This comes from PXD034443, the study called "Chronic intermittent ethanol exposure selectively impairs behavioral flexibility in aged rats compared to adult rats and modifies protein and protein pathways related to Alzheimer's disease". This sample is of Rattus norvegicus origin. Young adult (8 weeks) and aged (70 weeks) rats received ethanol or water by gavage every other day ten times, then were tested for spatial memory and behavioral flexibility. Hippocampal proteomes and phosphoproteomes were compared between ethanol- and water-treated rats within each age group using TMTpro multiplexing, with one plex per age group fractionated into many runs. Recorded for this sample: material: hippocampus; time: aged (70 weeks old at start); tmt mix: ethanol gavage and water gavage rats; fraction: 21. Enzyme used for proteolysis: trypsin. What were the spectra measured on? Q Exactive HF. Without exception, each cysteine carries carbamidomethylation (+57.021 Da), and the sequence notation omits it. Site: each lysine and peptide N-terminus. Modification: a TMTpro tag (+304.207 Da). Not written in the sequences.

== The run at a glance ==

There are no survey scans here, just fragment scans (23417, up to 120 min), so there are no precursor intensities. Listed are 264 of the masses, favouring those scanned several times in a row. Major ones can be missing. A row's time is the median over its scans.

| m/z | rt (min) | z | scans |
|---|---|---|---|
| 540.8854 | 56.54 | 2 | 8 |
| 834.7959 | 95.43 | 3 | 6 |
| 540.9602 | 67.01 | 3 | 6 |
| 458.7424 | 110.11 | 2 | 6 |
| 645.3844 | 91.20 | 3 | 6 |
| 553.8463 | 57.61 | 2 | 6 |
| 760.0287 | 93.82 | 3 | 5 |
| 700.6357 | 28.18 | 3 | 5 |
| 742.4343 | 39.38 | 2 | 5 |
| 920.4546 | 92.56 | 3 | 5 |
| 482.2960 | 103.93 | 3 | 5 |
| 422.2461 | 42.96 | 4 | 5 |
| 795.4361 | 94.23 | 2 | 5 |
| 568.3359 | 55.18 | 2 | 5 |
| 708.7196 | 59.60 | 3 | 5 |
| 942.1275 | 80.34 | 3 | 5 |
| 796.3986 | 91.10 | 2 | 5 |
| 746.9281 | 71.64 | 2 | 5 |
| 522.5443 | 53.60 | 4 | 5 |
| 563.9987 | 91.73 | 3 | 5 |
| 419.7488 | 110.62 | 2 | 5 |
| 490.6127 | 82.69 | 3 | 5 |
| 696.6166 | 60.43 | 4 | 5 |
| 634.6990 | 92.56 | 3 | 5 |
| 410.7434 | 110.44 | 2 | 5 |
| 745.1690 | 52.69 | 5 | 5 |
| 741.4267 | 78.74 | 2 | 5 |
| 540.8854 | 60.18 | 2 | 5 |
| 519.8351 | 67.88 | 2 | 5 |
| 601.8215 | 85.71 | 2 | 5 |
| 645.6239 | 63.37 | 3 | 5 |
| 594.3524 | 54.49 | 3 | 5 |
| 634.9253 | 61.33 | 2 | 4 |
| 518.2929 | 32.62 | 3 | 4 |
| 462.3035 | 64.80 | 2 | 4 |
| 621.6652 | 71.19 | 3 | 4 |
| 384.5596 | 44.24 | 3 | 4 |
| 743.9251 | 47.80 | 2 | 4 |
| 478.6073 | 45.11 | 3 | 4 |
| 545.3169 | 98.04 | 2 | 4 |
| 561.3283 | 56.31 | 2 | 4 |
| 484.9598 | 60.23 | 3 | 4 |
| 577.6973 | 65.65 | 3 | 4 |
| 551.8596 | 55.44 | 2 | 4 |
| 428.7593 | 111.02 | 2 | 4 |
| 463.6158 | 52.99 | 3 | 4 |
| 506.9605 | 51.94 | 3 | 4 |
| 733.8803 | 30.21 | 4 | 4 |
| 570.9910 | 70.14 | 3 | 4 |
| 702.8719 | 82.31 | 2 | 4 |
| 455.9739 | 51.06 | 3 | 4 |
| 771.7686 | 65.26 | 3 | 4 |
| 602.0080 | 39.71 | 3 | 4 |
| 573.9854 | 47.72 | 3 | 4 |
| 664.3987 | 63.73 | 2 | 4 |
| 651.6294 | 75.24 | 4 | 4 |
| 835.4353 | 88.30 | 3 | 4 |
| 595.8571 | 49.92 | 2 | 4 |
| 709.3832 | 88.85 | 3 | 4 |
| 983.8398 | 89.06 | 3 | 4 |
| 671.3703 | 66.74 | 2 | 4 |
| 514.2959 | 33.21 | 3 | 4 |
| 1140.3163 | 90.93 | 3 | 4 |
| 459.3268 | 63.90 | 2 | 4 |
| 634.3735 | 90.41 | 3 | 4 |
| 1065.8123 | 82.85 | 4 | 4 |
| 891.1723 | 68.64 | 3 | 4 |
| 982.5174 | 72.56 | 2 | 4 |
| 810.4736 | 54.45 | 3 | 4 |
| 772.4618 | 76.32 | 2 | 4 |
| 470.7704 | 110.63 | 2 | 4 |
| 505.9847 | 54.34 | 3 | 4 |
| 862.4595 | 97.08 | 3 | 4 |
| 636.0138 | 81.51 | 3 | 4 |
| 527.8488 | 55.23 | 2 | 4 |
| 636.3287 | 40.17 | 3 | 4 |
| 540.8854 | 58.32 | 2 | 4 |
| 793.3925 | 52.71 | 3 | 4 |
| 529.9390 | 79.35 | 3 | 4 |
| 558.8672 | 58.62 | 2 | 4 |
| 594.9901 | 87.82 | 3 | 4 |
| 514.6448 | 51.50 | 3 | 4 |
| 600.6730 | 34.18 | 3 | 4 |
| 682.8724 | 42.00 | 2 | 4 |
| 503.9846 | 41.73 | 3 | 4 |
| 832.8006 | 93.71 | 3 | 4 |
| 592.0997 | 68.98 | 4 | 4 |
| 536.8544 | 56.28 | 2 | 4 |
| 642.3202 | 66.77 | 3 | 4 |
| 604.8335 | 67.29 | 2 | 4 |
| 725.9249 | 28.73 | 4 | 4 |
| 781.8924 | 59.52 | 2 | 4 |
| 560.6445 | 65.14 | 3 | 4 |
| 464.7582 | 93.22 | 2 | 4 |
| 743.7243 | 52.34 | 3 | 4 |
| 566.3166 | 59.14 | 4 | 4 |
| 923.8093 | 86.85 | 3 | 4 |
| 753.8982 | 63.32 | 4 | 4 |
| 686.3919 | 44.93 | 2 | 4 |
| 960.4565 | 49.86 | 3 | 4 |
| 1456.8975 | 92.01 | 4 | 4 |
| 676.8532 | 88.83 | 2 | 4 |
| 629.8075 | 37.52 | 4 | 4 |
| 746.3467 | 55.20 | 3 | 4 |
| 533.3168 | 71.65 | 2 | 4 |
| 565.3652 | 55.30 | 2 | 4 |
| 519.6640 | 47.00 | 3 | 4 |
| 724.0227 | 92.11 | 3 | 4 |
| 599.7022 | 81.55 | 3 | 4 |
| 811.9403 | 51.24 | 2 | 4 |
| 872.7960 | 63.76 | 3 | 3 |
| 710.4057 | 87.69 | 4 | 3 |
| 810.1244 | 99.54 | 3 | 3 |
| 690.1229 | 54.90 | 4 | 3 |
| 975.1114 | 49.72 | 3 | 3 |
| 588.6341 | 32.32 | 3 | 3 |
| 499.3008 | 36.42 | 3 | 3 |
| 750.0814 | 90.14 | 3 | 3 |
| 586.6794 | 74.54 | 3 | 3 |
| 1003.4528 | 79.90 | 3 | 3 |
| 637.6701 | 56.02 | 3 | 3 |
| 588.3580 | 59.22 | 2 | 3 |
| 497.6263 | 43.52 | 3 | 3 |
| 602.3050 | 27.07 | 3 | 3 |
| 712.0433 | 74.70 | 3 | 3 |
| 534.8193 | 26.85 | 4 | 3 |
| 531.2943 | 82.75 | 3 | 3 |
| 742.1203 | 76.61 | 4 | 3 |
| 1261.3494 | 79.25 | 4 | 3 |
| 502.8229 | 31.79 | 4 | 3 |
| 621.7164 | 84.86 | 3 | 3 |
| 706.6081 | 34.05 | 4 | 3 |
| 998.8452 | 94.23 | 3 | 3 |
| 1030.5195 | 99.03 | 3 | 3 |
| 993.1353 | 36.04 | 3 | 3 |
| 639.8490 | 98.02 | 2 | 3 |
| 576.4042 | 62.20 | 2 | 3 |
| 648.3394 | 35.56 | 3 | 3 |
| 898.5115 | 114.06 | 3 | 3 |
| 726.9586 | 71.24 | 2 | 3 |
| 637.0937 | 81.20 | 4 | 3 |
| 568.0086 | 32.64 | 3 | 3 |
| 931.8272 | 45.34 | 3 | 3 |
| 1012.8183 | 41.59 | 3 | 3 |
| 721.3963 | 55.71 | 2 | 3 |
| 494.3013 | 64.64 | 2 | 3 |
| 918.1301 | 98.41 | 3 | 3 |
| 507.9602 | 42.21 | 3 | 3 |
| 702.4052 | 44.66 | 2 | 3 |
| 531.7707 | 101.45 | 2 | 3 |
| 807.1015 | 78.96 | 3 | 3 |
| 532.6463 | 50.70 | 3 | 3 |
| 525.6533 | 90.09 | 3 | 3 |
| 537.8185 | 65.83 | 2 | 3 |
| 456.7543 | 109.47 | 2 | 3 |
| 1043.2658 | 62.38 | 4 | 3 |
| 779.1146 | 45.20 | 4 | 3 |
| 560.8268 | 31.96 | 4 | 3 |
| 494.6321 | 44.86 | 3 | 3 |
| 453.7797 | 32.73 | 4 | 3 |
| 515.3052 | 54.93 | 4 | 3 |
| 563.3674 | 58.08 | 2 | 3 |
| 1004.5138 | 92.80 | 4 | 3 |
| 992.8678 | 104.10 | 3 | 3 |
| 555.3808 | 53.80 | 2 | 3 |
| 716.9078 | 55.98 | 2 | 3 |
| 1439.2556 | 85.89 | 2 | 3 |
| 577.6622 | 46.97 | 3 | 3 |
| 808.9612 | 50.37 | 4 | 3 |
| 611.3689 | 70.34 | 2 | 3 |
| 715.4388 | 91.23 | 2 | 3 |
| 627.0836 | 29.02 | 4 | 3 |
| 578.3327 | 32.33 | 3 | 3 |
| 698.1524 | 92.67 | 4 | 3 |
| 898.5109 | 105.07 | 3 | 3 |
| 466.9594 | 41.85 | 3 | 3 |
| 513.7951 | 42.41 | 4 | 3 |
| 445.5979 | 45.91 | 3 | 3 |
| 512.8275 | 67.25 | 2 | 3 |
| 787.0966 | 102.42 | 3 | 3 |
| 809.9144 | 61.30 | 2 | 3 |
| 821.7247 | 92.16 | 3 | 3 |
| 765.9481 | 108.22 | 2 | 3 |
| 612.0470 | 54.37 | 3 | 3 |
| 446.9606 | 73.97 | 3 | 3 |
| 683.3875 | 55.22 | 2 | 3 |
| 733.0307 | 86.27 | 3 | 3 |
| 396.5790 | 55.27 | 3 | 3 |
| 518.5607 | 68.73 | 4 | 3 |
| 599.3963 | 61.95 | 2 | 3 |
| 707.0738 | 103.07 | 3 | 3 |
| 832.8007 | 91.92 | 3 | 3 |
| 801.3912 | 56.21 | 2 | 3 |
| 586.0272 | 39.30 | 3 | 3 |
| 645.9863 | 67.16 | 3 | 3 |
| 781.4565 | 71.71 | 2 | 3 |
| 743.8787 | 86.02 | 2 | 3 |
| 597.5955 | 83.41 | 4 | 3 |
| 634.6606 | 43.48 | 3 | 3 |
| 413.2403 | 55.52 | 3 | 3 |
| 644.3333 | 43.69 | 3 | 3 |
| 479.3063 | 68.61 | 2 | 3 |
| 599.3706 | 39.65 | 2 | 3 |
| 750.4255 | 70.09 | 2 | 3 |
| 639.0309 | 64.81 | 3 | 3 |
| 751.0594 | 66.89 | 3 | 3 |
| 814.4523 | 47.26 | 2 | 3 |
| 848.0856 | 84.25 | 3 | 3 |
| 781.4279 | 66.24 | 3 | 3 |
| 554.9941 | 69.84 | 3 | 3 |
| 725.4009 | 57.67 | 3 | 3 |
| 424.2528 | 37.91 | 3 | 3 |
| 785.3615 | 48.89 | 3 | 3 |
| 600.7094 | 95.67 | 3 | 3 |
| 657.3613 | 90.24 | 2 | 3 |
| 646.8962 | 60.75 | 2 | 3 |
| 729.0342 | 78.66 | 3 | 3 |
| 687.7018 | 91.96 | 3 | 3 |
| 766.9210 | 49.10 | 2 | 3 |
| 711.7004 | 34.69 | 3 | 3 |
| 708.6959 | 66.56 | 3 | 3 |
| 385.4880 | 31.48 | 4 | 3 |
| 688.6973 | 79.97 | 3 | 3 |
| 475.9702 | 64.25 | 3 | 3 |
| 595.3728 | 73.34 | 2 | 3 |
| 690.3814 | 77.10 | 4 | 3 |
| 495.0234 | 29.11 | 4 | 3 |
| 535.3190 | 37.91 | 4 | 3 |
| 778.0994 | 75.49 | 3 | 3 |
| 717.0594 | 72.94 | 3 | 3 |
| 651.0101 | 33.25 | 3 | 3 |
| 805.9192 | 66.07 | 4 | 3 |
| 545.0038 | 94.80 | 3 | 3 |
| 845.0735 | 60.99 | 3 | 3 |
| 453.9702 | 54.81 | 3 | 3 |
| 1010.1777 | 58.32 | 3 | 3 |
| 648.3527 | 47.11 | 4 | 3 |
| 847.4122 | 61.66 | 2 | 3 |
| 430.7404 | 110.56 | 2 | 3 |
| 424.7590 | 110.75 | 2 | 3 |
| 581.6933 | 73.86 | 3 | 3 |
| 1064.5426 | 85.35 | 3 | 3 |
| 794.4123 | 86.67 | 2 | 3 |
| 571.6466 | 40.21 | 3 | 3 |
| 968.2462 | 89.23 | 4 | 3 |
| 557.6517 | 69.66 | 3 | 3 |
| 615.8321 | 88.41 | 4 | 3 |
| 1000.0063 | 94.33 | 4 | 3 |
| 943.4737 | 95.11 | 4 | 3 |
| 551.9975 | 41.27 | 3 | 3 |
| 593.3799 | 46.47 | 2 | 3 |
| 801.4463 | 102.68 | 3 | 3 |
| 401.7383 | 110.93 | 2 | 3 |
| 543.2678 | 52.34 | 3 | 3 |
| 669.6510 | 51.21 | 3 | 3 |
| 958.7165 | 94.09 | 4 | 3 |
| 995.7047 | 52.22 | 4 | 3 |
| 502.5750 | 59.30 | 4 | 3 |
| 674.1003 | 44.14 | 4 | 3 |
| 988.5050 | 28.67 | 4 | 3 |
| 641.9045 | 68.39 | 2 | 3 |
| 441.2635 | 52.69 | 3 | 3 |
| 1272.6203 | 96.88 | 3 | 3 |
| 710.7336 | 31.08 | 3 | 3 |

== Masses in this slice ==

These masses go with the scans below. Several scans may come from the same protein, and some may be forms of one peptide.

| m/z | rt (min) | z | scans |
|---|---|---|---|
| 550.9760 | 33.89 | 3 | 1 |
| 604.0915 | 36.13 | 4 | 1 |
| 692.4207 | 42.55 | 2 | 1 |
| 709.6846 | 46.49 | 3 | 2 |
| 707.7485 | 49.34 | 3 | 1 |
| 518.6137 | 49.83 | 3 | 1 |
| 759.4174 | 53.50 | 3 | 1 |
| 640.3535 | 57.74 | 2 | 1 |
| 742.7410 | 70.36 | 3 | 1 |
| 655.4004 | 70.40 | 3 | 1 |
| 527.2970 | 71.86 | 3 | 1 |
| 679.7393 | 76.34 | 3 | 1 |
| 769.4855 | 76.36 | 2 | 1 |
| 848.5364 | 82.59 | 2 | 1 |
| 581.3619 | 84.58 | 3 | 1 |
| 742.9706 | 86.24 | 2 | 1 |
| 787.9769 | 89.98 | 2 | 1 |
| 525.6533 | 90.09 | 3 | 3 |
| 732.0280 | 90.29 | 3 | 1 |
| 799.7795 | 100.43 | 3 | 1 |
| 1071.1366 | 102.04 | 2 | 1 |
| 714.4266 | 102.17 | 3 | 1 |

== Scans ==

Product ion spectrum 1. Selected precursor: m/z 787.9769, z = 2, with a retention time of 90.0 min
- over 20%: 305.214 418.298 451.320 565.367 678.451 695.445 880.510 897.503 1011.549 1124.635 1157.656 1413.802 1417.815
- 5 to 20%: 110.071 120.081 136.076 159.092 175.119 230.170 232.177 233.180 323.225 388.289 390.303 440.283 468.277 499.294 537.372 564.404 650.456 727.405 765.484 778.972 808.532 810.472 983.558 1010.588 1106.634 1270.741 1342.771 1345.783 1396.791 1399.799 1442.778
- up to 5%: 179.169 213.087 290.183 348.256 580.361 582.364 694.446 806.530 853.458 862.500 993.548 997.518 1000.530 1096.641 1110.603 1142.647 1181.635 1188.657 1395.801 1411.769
Plausible peptides:
#1 LFLSDMIK (secure)
From: Neurobeachin (Nbea, A0A8I6AP41)
Marked peaks: Imm-F (120.081), cleaved tag (305.214), a1 (390.303), b1 (418.298), y1 (451.320), a2 (537.372), y2 (564.404), b2 (565.367), a3 (650.456), b3 (678.451), y3 (695.445), b4 (765.484), prec-H2O^2+ (778.972), y4 (810.472), b5-H2O (862.500), b5 (880.510), y5 (897.503), a6 (983.558), b6-H2O (993.548), y6 (1010.588), b6 (1011.549), a7 (1096.641), b7-H2O (1106.634), b7 (1124.635), y7 (1157.656)

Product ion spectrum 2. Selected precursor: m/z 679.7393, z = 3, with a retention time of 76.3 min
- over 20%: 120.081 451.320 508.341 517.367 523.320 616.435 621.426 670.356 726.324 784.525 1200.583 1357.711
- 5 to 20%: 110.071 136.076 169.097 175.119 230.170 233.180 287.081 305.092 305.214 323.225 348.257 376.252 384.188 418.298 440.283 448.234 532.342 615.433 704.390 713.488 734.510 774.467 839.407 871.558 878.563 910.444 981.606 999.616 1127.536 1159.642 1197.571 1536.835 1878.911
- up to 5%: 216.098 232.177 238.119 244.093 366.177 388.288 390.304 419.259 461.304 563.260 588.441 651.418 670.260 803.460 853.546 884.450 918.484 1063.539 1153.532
Plausible peptides:
#1 LVVPASQCGSLIGK (secure)
From: Poly(rC) binding protein 2 (Pcbp2, A0A0G2KBC5)
Marked peaks: internal PA (169.097), internal SQ (216.098), internal CGS-H2O (287.081), internal CGS (305.092), cleaved tag (305.214), internal PASQ (384.188), a1 (390.304), b1 (418.298), y1 (451.320), y2 (508.341), b2 (517.367), a3 (588.441), b3 (616.435), y3 (621.426), b4 (713.488), y4 (734.510), b5 (784.525), b6-H2O (853.546), b6 (871.558), y6 (878.563), b7-H2O (981.606), b7 (999.616), b8 (1159.642)

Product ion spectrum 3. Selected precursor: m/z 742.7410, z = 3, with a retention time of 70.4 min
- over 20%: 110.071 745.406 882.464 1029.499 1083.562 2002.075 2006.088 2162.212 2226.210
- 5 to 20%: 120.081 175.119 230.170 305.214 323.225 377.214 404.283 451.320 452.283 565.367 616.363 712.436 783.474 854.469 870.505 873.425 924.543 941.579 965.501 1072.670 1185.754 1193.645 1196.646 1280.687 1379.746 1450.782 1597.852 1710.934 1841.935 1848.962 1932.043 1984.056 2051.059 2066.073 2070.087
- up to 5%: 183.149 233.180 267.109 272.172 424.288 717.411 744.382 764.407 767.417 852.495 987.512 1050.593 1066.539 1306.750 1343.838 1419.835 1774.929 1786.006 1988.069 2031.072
Plausible peptides:
#1 FLFASVM(+15.99)ADKDTTR (probable)
From: Sortilin (Sort1, O54861)
Marked peaks: Imm-F (120.081), y1 (175.119), cleaved tag (305.214), y3 (377.214), a1 (424.288), b1 (452.283), b2 (565.367), b3 (712.436), b4 (783.474), b5-H2O (852.495), b5 (870.505), y5 (924.543), y8-CH4SO (1193.645), y10-CH4SO (1379.746), y11-CH4SO (1450.782), y12-CH4SO (1597.852), y13-CH4SO (1710.934), y13 (1774.929), b11-CH4SO (1786.006), prec (2226.210)

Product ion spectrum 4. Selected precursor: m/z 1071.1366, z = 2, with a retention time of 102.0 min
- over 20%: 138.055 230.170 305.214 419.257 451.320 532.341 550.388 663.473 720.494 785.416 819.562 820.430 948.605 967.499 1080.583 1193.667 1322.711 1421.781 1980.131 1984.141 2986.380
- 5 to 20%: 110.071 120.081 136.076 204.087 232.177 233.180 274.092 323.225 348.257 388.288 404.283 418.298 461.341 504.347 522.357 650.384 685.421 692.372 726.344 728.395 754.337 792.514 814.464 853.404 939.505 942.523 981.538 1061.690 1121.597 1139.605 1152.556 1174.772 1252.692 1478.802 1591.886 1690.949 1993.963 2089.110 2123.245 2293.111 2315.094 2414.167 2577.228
Plausible peptides:
#1 NICQFLLEVGIVK (secure)
From: Eukaryotic translation initiation factor 1B (Eif1b, B5DFN1)
Marked peaks: Imm-F (120.081), cleaved tag (305.214), b1 (419.257), y1 (451.320), a2 (504.347), b2 (532.341), y2 (550.388), y3 (663.473), b3 (692.372), y4 (720.494), y5 (819.562), b4 (820.430), a5 (939.505), y6 (948.605), b5 (967.499), y7 (1061.690), b6 (1080.583), y8 (1174.772), b7 (1193.667), b8 (1322.711), b9 (1421.781), b10 (1478.802), b11 (1591.886), b12 (1690.949)

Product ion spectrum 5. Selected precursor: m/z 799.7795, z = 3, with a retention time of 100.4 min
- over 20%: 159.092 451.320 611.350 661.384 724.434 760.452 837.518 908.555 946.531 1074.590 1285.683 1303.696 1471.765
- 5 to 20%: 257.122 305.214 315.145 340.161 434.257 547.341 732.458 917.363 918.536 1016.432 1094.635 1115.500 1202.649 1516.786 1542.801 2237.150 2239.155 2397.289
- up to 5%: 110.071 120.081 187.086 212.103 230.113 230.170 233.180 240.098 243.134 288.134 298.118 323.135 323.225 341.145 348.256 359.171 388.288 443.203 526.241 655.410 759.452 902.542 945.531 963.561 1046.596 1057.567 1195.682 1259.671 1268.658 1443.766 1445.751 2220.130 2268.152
Plausible peptides:
#1 EINVWQQTWALLCK (secure)
From: ATP-binding cassette, subfamily A (ABC1), member 8a (Abca8a, D3ZCF8)
Marked peaks: Imm-W (159.092), internal QT-H2O (212.103), internal QT (230.113), internal QQ (257.122), internal TW (288.134), cleaved tag (305.214), internal WQ (315.145), internal TWA (359.171), b1 (434.257), internal WQQ (443.203), y1 (451.320), b2 (547.341), y2 (611.350), b3 (661.384), y3 (724.434), a4 (732.458), b4 (760.452), y4 (837.518), y5 (908.555), a5 (918.536), b5 (946.531), a6 (1046.596), b6-NH3 (1057.567), b6 (1074.590), y6 (1094.635), y7 (1195.682), b7 (1202.649), b8-H2O (1285.683), b8 (1303.696), b9-H2O (1471.765), b10-H2O (1542.801)

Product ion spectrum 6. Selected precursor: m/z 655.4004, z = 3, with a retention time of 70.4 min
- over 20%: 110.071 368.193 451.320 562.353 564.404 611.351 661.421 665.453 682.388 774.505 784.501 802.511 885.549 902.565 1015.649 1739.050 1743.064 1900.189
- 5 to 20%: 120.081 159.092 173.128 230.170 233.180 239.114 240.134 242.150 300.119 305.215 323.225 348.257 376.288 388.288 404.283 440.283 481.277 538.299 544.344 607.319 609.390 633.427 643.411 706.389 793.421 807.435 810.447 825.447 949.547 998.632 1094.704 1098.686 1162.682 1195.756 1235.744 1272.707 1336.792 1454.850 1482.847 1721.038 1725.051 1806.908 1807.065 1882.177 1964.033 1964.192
Plausible peptides:
#1 VGTVLQLM(+15.99)HTLK (secure)
From: Neurobeachin (Nbea, A0A8I6AP41)
Marked peaks: Imm-H (110.071), internal HT (239.114), internal LQ (242.150), cleaved tag (305.215), a1 (376.288), b1 (404.283), y1 (451.320), b3-H2O (544.344), b3 (562.353), y2 (564.404), a4 (633.427), b4-H2O (643.411), b4 (661.421), y3 (665.453), b5 (774.505), y4-H2O (784.501), y4 (802.511), y5-CH4SO (885.549), b6 (902.565), y5 (949.547), y6-CH4SO (998.632), b7 (1015.649), b8-CH4SO (1098.686), b8 (1162.682), b9-CH4SO (1235.744), b10-CH4SO (1336.792), prec (1964.192)

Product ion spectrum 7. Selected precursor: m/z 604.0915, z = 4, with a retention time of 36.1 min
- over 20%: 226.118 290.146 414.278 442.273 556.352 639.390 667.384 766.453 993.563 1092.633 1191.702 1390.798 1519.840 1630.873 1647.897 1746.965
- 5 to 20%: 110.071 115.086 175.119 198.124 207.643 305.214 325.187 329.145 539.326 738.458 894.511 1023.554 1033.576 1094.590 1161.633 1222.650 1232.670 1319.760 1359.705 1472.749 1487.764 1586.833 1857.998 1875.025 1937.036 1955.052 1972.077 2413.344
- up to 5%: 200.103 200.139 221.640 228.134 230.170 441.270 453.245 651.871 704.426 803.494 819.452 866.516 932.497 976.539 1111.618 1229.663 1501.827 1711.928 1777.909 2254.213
Plausible peptides:
#1 HPQVQEAQVVGVKDDR (secure)
From: Medium-chain acyl-CoA ligase ACSF2, mitochondrial (Acsf2, Q499N5)
Marked peaks: Imm-H (110.071), y1 (175.119), internal PQ-CO (198.124), internal AQ (200.103), internal QV-CO (200.139), b1^2+ (221.640), internal PQ (226.118), internal QV (228.134), y2 (290.146), cleaved tag (305.214), b3-H2O^2+ (325.187), internal QEA (329.145), a1 (414.278), b1 (442.273), internal PQVQ (453.245), b2 (539.326), a3 (639.390), y9-NH3^2+ (651.871), b3 (667.384), internal GVKD (704.426), a4 (738.458), b4 (766.453), a5 (866.516), b5 (894.511), y6-NH3 (976.539), y6 (993.563), b6 (1023.554), y7 (1092.633), b7 (1094.590), y8 (1191.702), b8 (1222.650), y9 (1319.760), y10 (1390.798), y11-H2O (1501.827), y11 (1519.840), y12-NH3 (1630.873), y12 (1647.897), y13 (1746.965), y14-NH3 (1857.998), y14 (1875.025), y15-NH3 (1955.052), y15 (1972.077), prec (2413.344)

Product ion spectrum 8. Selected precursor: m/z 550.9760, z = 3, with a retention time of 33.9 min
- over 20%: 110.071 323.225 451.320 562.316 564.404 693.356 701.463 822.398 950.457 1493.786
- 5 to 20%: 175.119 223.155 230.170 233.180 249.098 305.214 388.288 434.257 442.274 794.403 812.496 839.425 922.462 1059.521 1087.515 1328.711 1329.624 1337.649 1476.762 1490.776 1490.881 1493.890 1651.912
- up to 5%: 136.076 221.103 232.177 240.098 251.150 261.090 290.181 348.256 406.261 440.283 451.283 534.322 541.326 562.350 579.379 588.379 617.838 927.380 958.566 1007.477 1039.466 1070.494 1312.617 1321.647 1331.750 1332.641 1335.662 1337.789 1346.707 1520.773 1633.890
Plausible peptides:
#1 EQMEQHLK (secure)
From: Medium-chain acyl-CoA ligase ACSF2, mitochondrial (Acsf2, Q499N5)
Marked peaks: Imm-H (110.071), internal HL-CO (223.155), internal HL (251.150), internal ME (261.090), cleaved tag (305.214), a1 (406.261), b1 (434.257), y1 (451.320), a2 (534.322), b2 (562.316), y2 (564.404), b3 (693.356), y3 (701.463), a4 (794.403), y4-NH3 (812.496), b4 (822.398), a5 (922.462), b5 (950.457), y5 (958.566), a6 (1059.521), b6-NH3 (1070.494), b6 (1087.515)

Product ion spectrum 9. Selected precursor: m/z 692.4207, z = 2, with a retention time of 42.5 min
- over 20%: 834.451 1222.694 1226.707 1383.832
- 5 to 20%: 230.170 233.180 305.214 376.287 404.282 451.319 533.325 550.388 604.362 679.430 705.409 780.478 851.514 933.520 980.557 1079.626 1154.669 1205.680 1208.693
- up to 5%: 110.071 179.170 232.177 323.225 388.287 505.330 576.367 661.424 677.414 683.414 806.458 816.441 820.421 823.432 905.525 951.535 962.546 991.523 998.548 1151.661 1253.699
Plausible peptides:
#1 VEATEVK (secure)
From: Neurobeachin (Nbea, A0A8I6AP41)
Marked peaks: cleaved tag (305.214), a1 (376.287), b1 (404.282), y1 (451.319), a2 (505.330), b2 (533.325), y2 (550.388), a3 (576.367), b3 (604.362), y3-H2O (661.424), a4 (677.414), y3 (679.430), prec-H2O^2+ (683.414), b4 (705.409), y4 (780.478), a5 (806.458), b5-H2O (816.441), b5 (834.451), y5 (851.514), a6 (905.525), b6 (933.520), y6-H2O (962.546), y6 (980.557), prec (1383.832)

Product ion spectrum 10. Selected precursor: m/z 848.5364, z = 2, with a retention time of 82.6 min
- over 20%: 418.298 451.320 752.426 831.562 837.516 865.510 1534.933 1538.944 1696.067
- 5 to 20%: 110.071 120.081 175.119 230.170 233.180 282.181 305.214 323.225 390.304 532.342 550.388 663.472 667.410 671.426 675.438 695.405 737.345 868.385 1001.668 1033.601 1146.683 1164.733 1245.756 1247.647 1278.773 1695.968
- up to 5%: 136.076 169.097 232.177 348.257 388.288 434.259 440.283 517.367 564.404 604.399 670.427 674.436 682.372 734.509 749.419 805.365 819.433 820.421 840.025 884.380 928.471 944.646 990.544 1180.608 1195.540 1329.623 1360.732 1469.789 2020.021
Plausible peptides:
#1 LNYGIPAIVK (secure)
From: Junction plakoglobin (Jup, Q6P0K8)
Marked peaks: Imm-Y (136.076), internal PA (169.097), internal IPA (282.181), cleaved tag (305.214), a1 (390.304), b1 (418.298), y1 (451.320), b2 (532.342), y2 (550.388), y3 (663.472), a3 (667.410), b3 (695.405), y4 (734.509), b4 (752.426), y5 (831.562), a5 (837.516), prec-NH3^2+ (840.025), b5 (865.510), y6 (944.646), y7 (1001.668), b7 (1033.601), b8 (1146.683), y8 (1164.733), b9 (1245.756), y9 (1278.773), prec (1696.067)

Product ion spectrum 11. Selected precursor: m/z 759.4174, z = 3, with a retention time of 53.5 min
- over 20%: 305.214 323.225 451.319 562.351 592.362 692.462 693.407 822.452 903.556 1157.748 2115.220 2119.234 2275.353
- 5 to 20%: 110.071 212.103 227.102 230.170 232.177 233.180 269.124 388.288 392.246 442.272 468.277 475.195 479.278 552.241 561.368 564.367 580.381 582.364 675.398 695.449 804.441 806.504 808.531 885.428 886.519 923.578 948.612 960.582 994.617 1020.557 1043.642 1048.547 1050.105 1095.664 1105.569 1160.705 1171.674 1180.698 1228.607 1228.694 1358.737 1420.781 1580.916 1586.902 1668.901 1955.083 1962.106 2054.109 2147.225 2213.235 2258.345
Plausible peptides:
#1 SSITEPEGPNGPNIQK (secure)
From: Tumor protein p53 binding protein, 2 (Tp53bp2, A0A8I6AMB5)
Marked peaks: internal GPN (269.124), cleaved tag (305.214), b1 (392.246), y1 (451.319), b2 (479.278), internal PEGPNG (552.241), y2-H2O (561.368), y2-NH3 (562.351), a3 (564.367), b3 (592.362), b4-H2O (675.398), y3 (692.462), b4 (693.407), b5-H2O (804.441), y4 (806.504), b5 (822.452), y5 (903.556), y6 (960.582), a7 (1020.557), b7 (1048.547), b8 (1105.569), y8 (1171.674), y9 (1228.694)

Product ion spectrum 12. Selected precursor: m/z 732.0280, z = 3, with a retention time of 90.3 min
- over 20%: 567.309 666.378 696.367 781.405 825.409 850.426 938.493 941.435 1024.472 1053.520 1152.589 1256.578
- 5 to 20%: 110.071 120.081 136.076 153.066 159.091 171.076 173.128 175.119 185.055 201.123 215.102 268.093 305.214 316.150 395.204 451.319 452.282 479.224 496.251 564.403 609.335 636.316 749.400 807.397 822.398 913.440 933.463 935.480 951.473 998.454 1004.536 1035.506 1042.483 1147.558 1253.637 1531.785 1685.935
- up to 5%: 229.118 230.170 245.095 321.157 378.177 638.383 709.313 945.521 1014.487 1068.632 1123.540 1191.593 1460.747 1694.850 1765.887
Plausible peptides:
#1 FDVDCTVDIESLTGYR (secure)
From: Volume-regulated anion channel subunit LRRC8A (Lrrc8a, Q4V8I7)
Marked peaks: Imm-F (120.081), Imm-Y (136.076), internal TV-CO (173.128), y1 (175.119), internal TV (201.123), internal DV (215.102), internal DI (229.118), cleaved tag (305.214), internal TVD (316.150), y2-NH3 (321.157), y3-NH3 (378.177), y3 (395.204), b1 (452.282), y4-NH3 (479.224), y4 (496.251), b2 (567.309), y5 (609.335), a3 (638.383), b3 (666.378), y6 (696.367), b4 (781.405), y7-H2O (807.397), y7 (825.409), a5 (913.440), y8 (938.493), b5 (941.435), a6 (1014.487), b6-H2O (1024.472), y9-H2O (1035.506), b6 (1042.483), y9 (1053.520), b7-H2O (1123.540), y10 (1152.589), y11 (1253.637), b8 (1256.578)

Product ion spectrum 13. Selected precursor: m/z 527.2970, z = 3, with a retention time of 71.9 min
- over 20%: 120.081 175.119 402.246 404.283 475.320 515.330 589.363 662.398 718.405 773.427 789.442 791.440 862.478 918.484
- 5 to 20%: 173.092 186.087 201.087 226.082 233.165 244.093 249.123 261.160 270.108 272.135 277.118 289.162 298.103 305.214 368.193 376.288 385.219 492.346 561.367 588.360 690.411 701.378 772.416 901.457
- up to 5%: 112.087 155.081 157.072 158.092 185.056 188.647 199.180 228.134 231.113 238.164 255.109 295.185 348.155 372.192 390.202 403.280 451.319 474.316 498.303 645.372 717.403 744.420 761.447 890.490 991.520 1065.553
Plausible peptides:
#1 VANEAEFILNR (secure)
From: Neurobeachin (Nbea, A0A8I6AP41)
Marked peaks: Imm-R-NH3 (112.087), Imm-F (120.081), y1-NH3 (158.092), internal EA-CO (173.092), y1 (175.119), internal AN (186.087), internal EA (201.087), internal NE-H2O (226.082), internal LN (228.134), internal FI-CO (233.165), internal NE (244.093), internal EF-CO (249.123), internal FI (261.160), y2-NH3 (272.135), internal EF (277.118), y2 (289.162), cleaved tag (305.214), internal AEF (348.155), internal EFI-H2O (372.192), a1 (376.288), y3-NH3 (385.219), internal EFI (390.202), y3 (402.246), b1 (404.283), b2 (475.320), y4-NH3 (498.303), y4 (515.330), a3 (561.367), b3 (589.363), y5-NH3 (645.372), y5 (662.398), a4 (690.411), b4-NH3 (701.378), b4 (718.405), a5 (761.447), b5-NH3 (772.416), y6-H2O (773.427), b5 (789.442), y6 (791.440), y7 (862.478), a6 (890.490), b6-NH3 (901.457), b6 (918.484), y8 (991.520), b7 (1065.553)

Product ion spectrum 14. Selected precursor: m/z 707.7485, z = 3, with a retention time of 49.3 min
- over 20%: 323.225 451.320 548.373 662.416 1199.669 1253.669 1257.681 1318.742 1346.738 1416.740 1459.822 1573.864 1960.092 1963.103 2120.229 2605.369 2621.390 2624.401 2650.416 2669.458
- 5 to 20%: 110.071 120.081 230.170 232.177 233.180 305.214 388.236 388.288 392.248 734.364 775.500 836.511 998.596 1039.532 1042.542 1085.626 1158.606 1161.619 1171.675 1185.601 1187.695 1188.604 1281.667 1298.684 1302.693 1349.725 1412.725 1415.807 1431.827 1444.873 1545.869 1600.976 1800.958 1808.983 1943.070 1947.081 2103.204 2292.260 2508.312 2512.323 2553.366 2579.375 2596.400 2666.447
Plausible peptides:
#1 KCTSNFLNPK (secure)
From: Sortilin (Sort1, O54861)
Marked peaks: Imm-F (120.081), cleaved tag (305.214), y1 (451.320), y2 (548.373), y3 (662.416), y4 (775.500), b3 (998.596), b4 (1085.626), a5 (1171.675), b5 (1199.669), a6 (1318.742), b6 (1346.738), a7 (1431.827), b7 (1459.822), a8 (1545.869), b8 (1573.864)

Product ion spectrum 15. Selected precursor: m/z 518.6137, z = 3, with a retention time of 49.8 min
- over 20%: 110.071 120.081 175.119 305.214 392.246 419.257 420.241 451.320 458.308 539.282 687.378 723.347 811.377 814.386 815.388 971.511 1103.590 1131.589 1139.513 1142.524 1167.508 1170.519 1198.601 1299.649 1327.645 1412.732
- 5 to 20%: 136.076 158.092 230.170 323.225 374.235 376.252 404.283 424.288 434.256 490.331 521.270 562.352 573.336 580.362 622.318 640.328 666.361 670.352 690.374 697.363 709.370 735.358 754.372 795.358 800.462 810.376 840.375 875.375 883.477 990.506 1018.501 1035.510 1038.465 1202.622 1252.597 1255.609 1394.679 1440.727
Plausible peptides:
#1 SM(+15.99)TNINDGLLR (secure)
From: Inter-alpha-trypsin inhibitor heavy chain H3 (Itih3, Q63416)
Marked peaks: y1-NH3 (158.092), y1 (175.119), cleaved tag (305.214), b1 (392.246), y4 (458.308), b2-H2O (521.270), b2 (539.282), y5 (573.336), b3-H2O (622.318), b3 (640.328), y6-NH3 (670.352), y6 (687.378), b4-CH4SO (690.374), b4 (754.372), y7 (800.462)

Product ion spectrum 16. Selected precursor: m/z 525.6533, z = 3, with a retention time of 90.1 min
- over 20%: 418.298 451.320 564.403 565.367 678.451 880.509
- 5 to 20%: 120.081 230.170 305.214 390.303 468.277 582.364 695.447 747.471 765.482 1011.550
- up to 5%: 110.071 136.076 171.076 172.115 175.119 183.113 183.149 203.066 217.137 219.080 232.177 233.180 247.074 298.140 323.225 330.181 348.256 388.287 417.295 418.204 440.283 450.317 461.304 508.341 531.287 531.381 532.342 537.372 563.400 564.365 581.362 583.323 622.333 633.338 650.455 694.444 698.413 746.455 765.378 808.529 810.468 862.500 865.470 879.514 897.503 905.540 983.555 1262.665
The same neutral mass as scan 1, at another charge and at about the same time. The peaks in common include scan 1's b4, b5, b6, y1, y2, y3, y4 and y5.
Plausible peptides:
#1 LFLSDMIK (secure)
From: Neurobeachin (Nbea, A0A8I6AP41)
Marked peaks: Imm-F (120.081), internal SD (203.066), internal DM-CO (219.080), internal DM (247.074), cleaved tag (305.214), a1 (390.303), b1 (418.298), y1 (451.320), a2 (537.372), y2 (564.403), b2 (565.367), a3 (650.455), b3 (678.451), y3 (695.447), b4-H2O (747.471), b4 (765.482), y4 (810.468), b5-H2O (862.500), b5 (880.509), y5 (897.503), a6 (983.555), b6 (1011.550)

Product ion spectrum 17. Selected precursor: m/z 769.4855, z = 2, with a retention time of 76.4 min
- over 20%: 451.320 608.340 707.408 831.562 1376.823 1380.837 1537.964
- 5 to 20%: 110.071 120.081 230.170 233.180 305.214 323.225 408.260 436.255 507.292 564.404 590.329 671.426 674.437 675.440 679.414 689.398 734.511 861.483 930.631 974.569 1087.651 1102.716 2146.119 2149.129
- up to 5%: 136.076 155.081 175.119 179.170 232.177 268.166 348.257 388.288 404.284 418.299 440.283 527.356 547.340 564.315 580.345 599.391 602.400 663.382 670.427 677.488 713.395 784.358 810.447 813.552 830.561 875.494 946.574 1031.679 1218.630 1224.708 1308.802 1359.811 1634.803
Plausible peptides:
#1 MATVPGLLK (secure)
From: Myeloid-associated differentiation marker (Myadm, Q6VBQ5)
Marked peaks: internal PG (155.081), internal PGL (268.166), cleaved tag (305.214), a1 (408.260), b1 (436.255), y1 (451.320), b2 (507.292), y2 (564.404), a3 (580.345), b3-H2O (590.329), b3 (608.340), y3 (677.488), a4 (679.414), b4-H2O (689.398), b4 (707.408), y4 (734.511), y5 (831.562), b6 (861.483), y6 (930.631), a7 (946.574), b7 (974.569), y7 (1031.679), b8 (1087.651), y8 (1102.716), prec (1537.964)

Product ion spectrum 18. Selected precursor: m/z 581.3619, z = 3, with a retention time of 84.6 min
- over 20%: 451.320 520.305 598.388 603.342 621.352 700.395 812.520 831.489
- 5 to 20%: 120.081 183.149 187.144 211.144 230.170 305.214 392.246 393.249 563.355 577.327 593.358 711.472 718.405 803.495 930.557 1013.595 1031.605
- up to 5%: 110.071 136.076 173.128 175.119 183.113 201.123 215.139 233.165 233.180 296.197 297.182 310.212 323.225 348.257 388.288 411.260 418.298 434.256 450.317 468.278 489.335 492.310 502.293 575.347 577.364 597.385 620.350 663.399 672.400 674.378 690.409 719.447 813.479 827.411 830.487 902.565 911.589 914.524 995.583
Plausible peptides:
#1 SQTPLVTLFK (secure)
From: Pro-opiomelanocortin (Pomc, P01194)
Marked peaks: Imm-F (120.081), internal VT-CO (173.128), internal VT-H2O (183.113), internal PL-CO (183.149), internal TL-CO (187.144), internal VT (201.123), internal PL (211.144), internal TL (215.139), cleaved tag (305.214), internal PLV (310.212), b1 (392.246), internal TPLV (411.260), y1 (451.320), a2 (492.310), b2-H2O (502.293), b2 (520.305), a3 (593.358), y2 (598.388), b3-H2O (603.342), b3 (621.352), a4 (690.409), b4-H2O (700.395), y3 (711.472), b4 (718.405), a5 (803.495), y4 (812.520), b5-H2O (813.479), b5 (831.489), a6 (902.565), y5 (911.589), b6 (930.557), b7-H2O (1013.595), b7 (1031.605)

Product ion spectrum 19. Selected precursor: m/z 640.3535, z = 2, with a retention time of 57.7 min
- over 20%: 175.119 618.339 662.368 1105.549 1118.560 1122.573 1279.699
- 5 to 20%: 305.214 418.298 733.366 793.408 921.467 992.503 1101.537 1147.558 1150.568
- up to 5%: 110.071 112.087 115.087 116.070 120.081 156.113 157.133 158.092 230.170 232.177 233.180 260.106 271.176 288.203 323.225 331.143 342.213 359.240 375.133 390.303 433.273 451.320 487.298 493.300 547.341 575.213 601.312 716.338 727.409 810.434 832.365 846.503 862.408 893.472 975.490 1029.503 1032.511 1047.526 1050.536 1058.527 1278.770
Plausible peptides:
#1 LEDMQALR (secure)
From: Misshapen-like kinase 1 (Mink1, F1LP90)
Marked peaks: Imm-R-NH3 (112.087), y1-NH3 (158.092), y1 (175.119), y2-NH3 (271.176), y2 (288.203), cleaved tag (305.214), internal MQA (331.143), y3-NH3 (342.213), y3 (359.240), internal DMQ (375.133), a1 (390.303), b1 (418.298), y4 (487.298), b2 (547.341), y5-NH3 (601.312), y5 (618.339), b3 (662.368), y6-NH3 (716.338), y6 (733.366), b4 (793.408), y7 (862.408), a5 (893.472), b5 (921.467), b6 (992.503), prec (1279.699)

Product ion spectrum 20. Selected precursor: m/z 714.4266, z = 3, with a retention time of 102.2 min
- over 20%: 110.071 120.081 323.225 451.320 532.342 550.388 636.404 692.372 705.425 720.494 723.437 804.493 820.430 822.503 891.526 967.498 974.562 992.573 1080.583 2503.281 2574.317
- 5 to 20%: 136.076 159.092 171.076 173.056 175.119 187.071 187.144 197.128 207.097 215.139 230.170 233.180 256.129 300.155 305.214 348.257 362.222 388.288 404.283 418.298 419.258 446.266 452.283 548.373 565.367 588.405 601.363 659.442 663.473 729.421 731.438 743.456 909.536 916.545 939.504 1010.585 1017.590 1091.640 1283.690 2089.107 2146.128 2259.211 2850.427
Same neutral mass as scan 4, in a different charge state and at about the same time. Shared peaks include scan 4's b3, b4, b5, b6, y1, y2, y3 and y4.
Plausible peptides:
#1 NICQFLLEVGIVK (secure)
From: Eukaryotic translation initiation factor 1B (Eif1b, B5DFN1)
Marked peaks: Imm-F (120.081), cleaved tag (305.214), b1 (419.258), y1 (451.320), b2 (532.342), y2 (550.388), y3 (663.473), b3 (692.372), y4 (720.494), b4 (820.430), a5 (939.504), b5 (967.498), b6 (1080.583)

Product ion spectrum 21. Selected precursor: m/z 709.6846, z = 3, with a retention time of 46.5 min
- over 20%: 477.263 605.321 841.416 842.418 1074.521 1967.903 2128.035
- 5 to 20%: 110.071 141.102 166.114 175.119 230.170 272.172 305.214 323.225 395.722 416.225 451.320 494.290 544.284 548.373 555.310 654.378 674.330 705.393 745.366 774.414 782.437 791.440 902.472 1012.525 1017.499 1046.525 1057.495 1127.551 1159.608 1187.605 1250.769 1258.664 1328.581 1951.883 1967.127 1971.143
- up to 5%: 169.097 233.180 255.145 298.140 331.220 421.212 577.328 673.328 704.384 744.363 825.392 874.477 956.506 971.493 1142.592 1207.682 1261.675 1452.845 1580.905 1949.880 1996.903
Plausible peptides:
#1 SYVQPNEVCNWDRR (probable)
From: Myeloid-associated differentiation marker (Myadm, Q6VBQ5)
Marked peaks: y2^2+ (166.114), y1 (175.119), cleaved tag (305.214), y2 (331.220), b2 (555.310), b3 (654.378), b4 (782.437), y10-NH3 (1328.581)

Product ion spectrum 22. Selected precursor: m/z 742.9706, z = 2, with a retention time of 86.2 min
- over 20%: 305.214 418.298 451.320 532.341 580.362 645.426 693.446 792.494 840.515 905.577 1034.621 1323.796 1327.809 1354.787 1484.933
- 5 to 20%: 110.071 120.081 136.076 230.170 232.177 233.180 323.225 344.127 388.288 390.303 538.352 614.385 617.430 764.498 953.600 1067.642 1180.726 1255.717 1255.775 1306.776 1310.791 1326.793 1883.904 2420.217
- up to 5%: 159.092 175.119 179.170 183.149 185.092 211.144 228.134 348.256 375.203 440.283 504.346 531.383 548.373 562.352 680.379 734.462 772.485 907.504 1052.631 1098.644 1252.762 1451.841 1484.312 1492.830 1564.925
Plausible peptides:
#1 LNLFLEK (secure)
From: PNMA family member 2 (Pnma2, D4A068)
Marked peaks: Imm-F (120.081), cleaved tag (305.214), internal NLF (375.203), a1 (390.303), b1 (418.298), y1 (451.320), a2 (504.346), b2 (532.341), y2-H2O (562.352), y2 (580.362), a3 (617.430), b3 (645.426), y3 (693.446), prec-NH3^2+ (734.462), a4 (764.498), b4 (792.494), y4 (840.515), b5 (905.577), y5 (953.600), b6 (1034.621), y6 (1067.642), prec (1484.933)

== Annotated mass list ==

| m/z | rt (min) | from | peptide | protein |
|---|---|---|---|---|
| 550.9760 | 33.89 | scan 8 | EQMEQHLK | Acsf2 |
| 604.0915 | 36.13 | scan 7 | HPQVQEAQVVGVKDDR | Acsf2 |
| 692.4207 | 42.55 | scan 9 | VEATEVK | Nbea |
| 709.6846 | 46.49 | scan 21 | SYVQPNEVCNWDRR | Myadm |
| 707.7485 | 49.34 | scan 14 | KCTSNFLNPK | Sort1 |
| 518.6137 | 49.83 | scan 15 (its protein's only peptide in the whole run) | SM(+15.99)TNINDGLLR | Itih3 (rests on one peptide) |
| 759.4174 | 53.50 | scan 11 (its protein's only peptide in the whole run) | SSITEPEGPNGPNIQK | Tp53bp2 (rests on one peptide) |
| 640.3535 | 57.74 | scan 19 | LEDMQALR | Mink1 |
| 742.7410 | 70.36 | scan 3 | FLFASVM(+15.99)ADKDTTR | Sort1 |
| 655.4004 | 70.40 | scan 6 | VGTVLQLM(+15.99)HTLK | Nbea |
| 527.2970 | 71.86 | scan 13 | VANEAEFILNR | Nbea |
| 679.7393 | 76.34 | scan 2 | LVVPASQCGSLIGK | Pcbp2 |
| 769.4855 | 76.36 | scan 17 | MATVPGLLK | Myadm |
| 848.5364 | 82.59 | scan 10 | LNYGIPAIVK | Jup |
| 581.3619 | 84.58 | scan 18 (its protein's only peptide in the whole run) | SQTPLVTLFK | Pomc (rests on one peptide) |
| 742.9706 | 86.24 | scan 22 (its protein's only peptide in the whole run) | LNLFLEK | Pnma2 (rests on one peptide) |
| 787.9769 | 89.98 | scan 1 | LFLSDMIK | Nbea |
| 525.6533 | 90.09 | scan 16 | LFLSDMIK | Nbea |
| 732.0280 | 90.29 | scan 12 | FDVDCTVDIESLTGYR | Lrrc8a |
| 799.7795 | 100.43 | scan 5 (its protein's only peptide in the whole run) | EINVWQQTWALLCK | Abca8a (rests on one peptide) |
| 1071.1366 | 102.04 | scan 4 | NICQFLLEVGIVK | Eif1b |
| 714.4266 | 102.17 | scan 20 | NICQFLLEVGIVK | Eif1b |

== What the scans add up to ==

- Scans 1, 6, 9, 13 and 16: 4 peptides of Neurobeachin (Nbea, A0A8I6AP41). These scans cover residues 629-640, 859-866, 1056-1062 and 1970-1980 of its 2956 residues.
- Scans 3 and 14: 2 peptides of Sortilin (Sort1, O54861). These scans cover residues 310-323 and 737-746 of its 825 residues.
- Scans 7 and 8: 2 peptides of Medium-chain acyl-CoA ligase ACSF2, mitochondrial (Acsf2, Q499N5). These scans cover residues 532-547 and 607-614 of its 615 residues.
- Scans 17 and 21: 2 peptides of Myeloid-associated differentiation marker (Myadm, Q6VBQ5). These scans cover residues 163-171 and 276-289 of its 318 residues.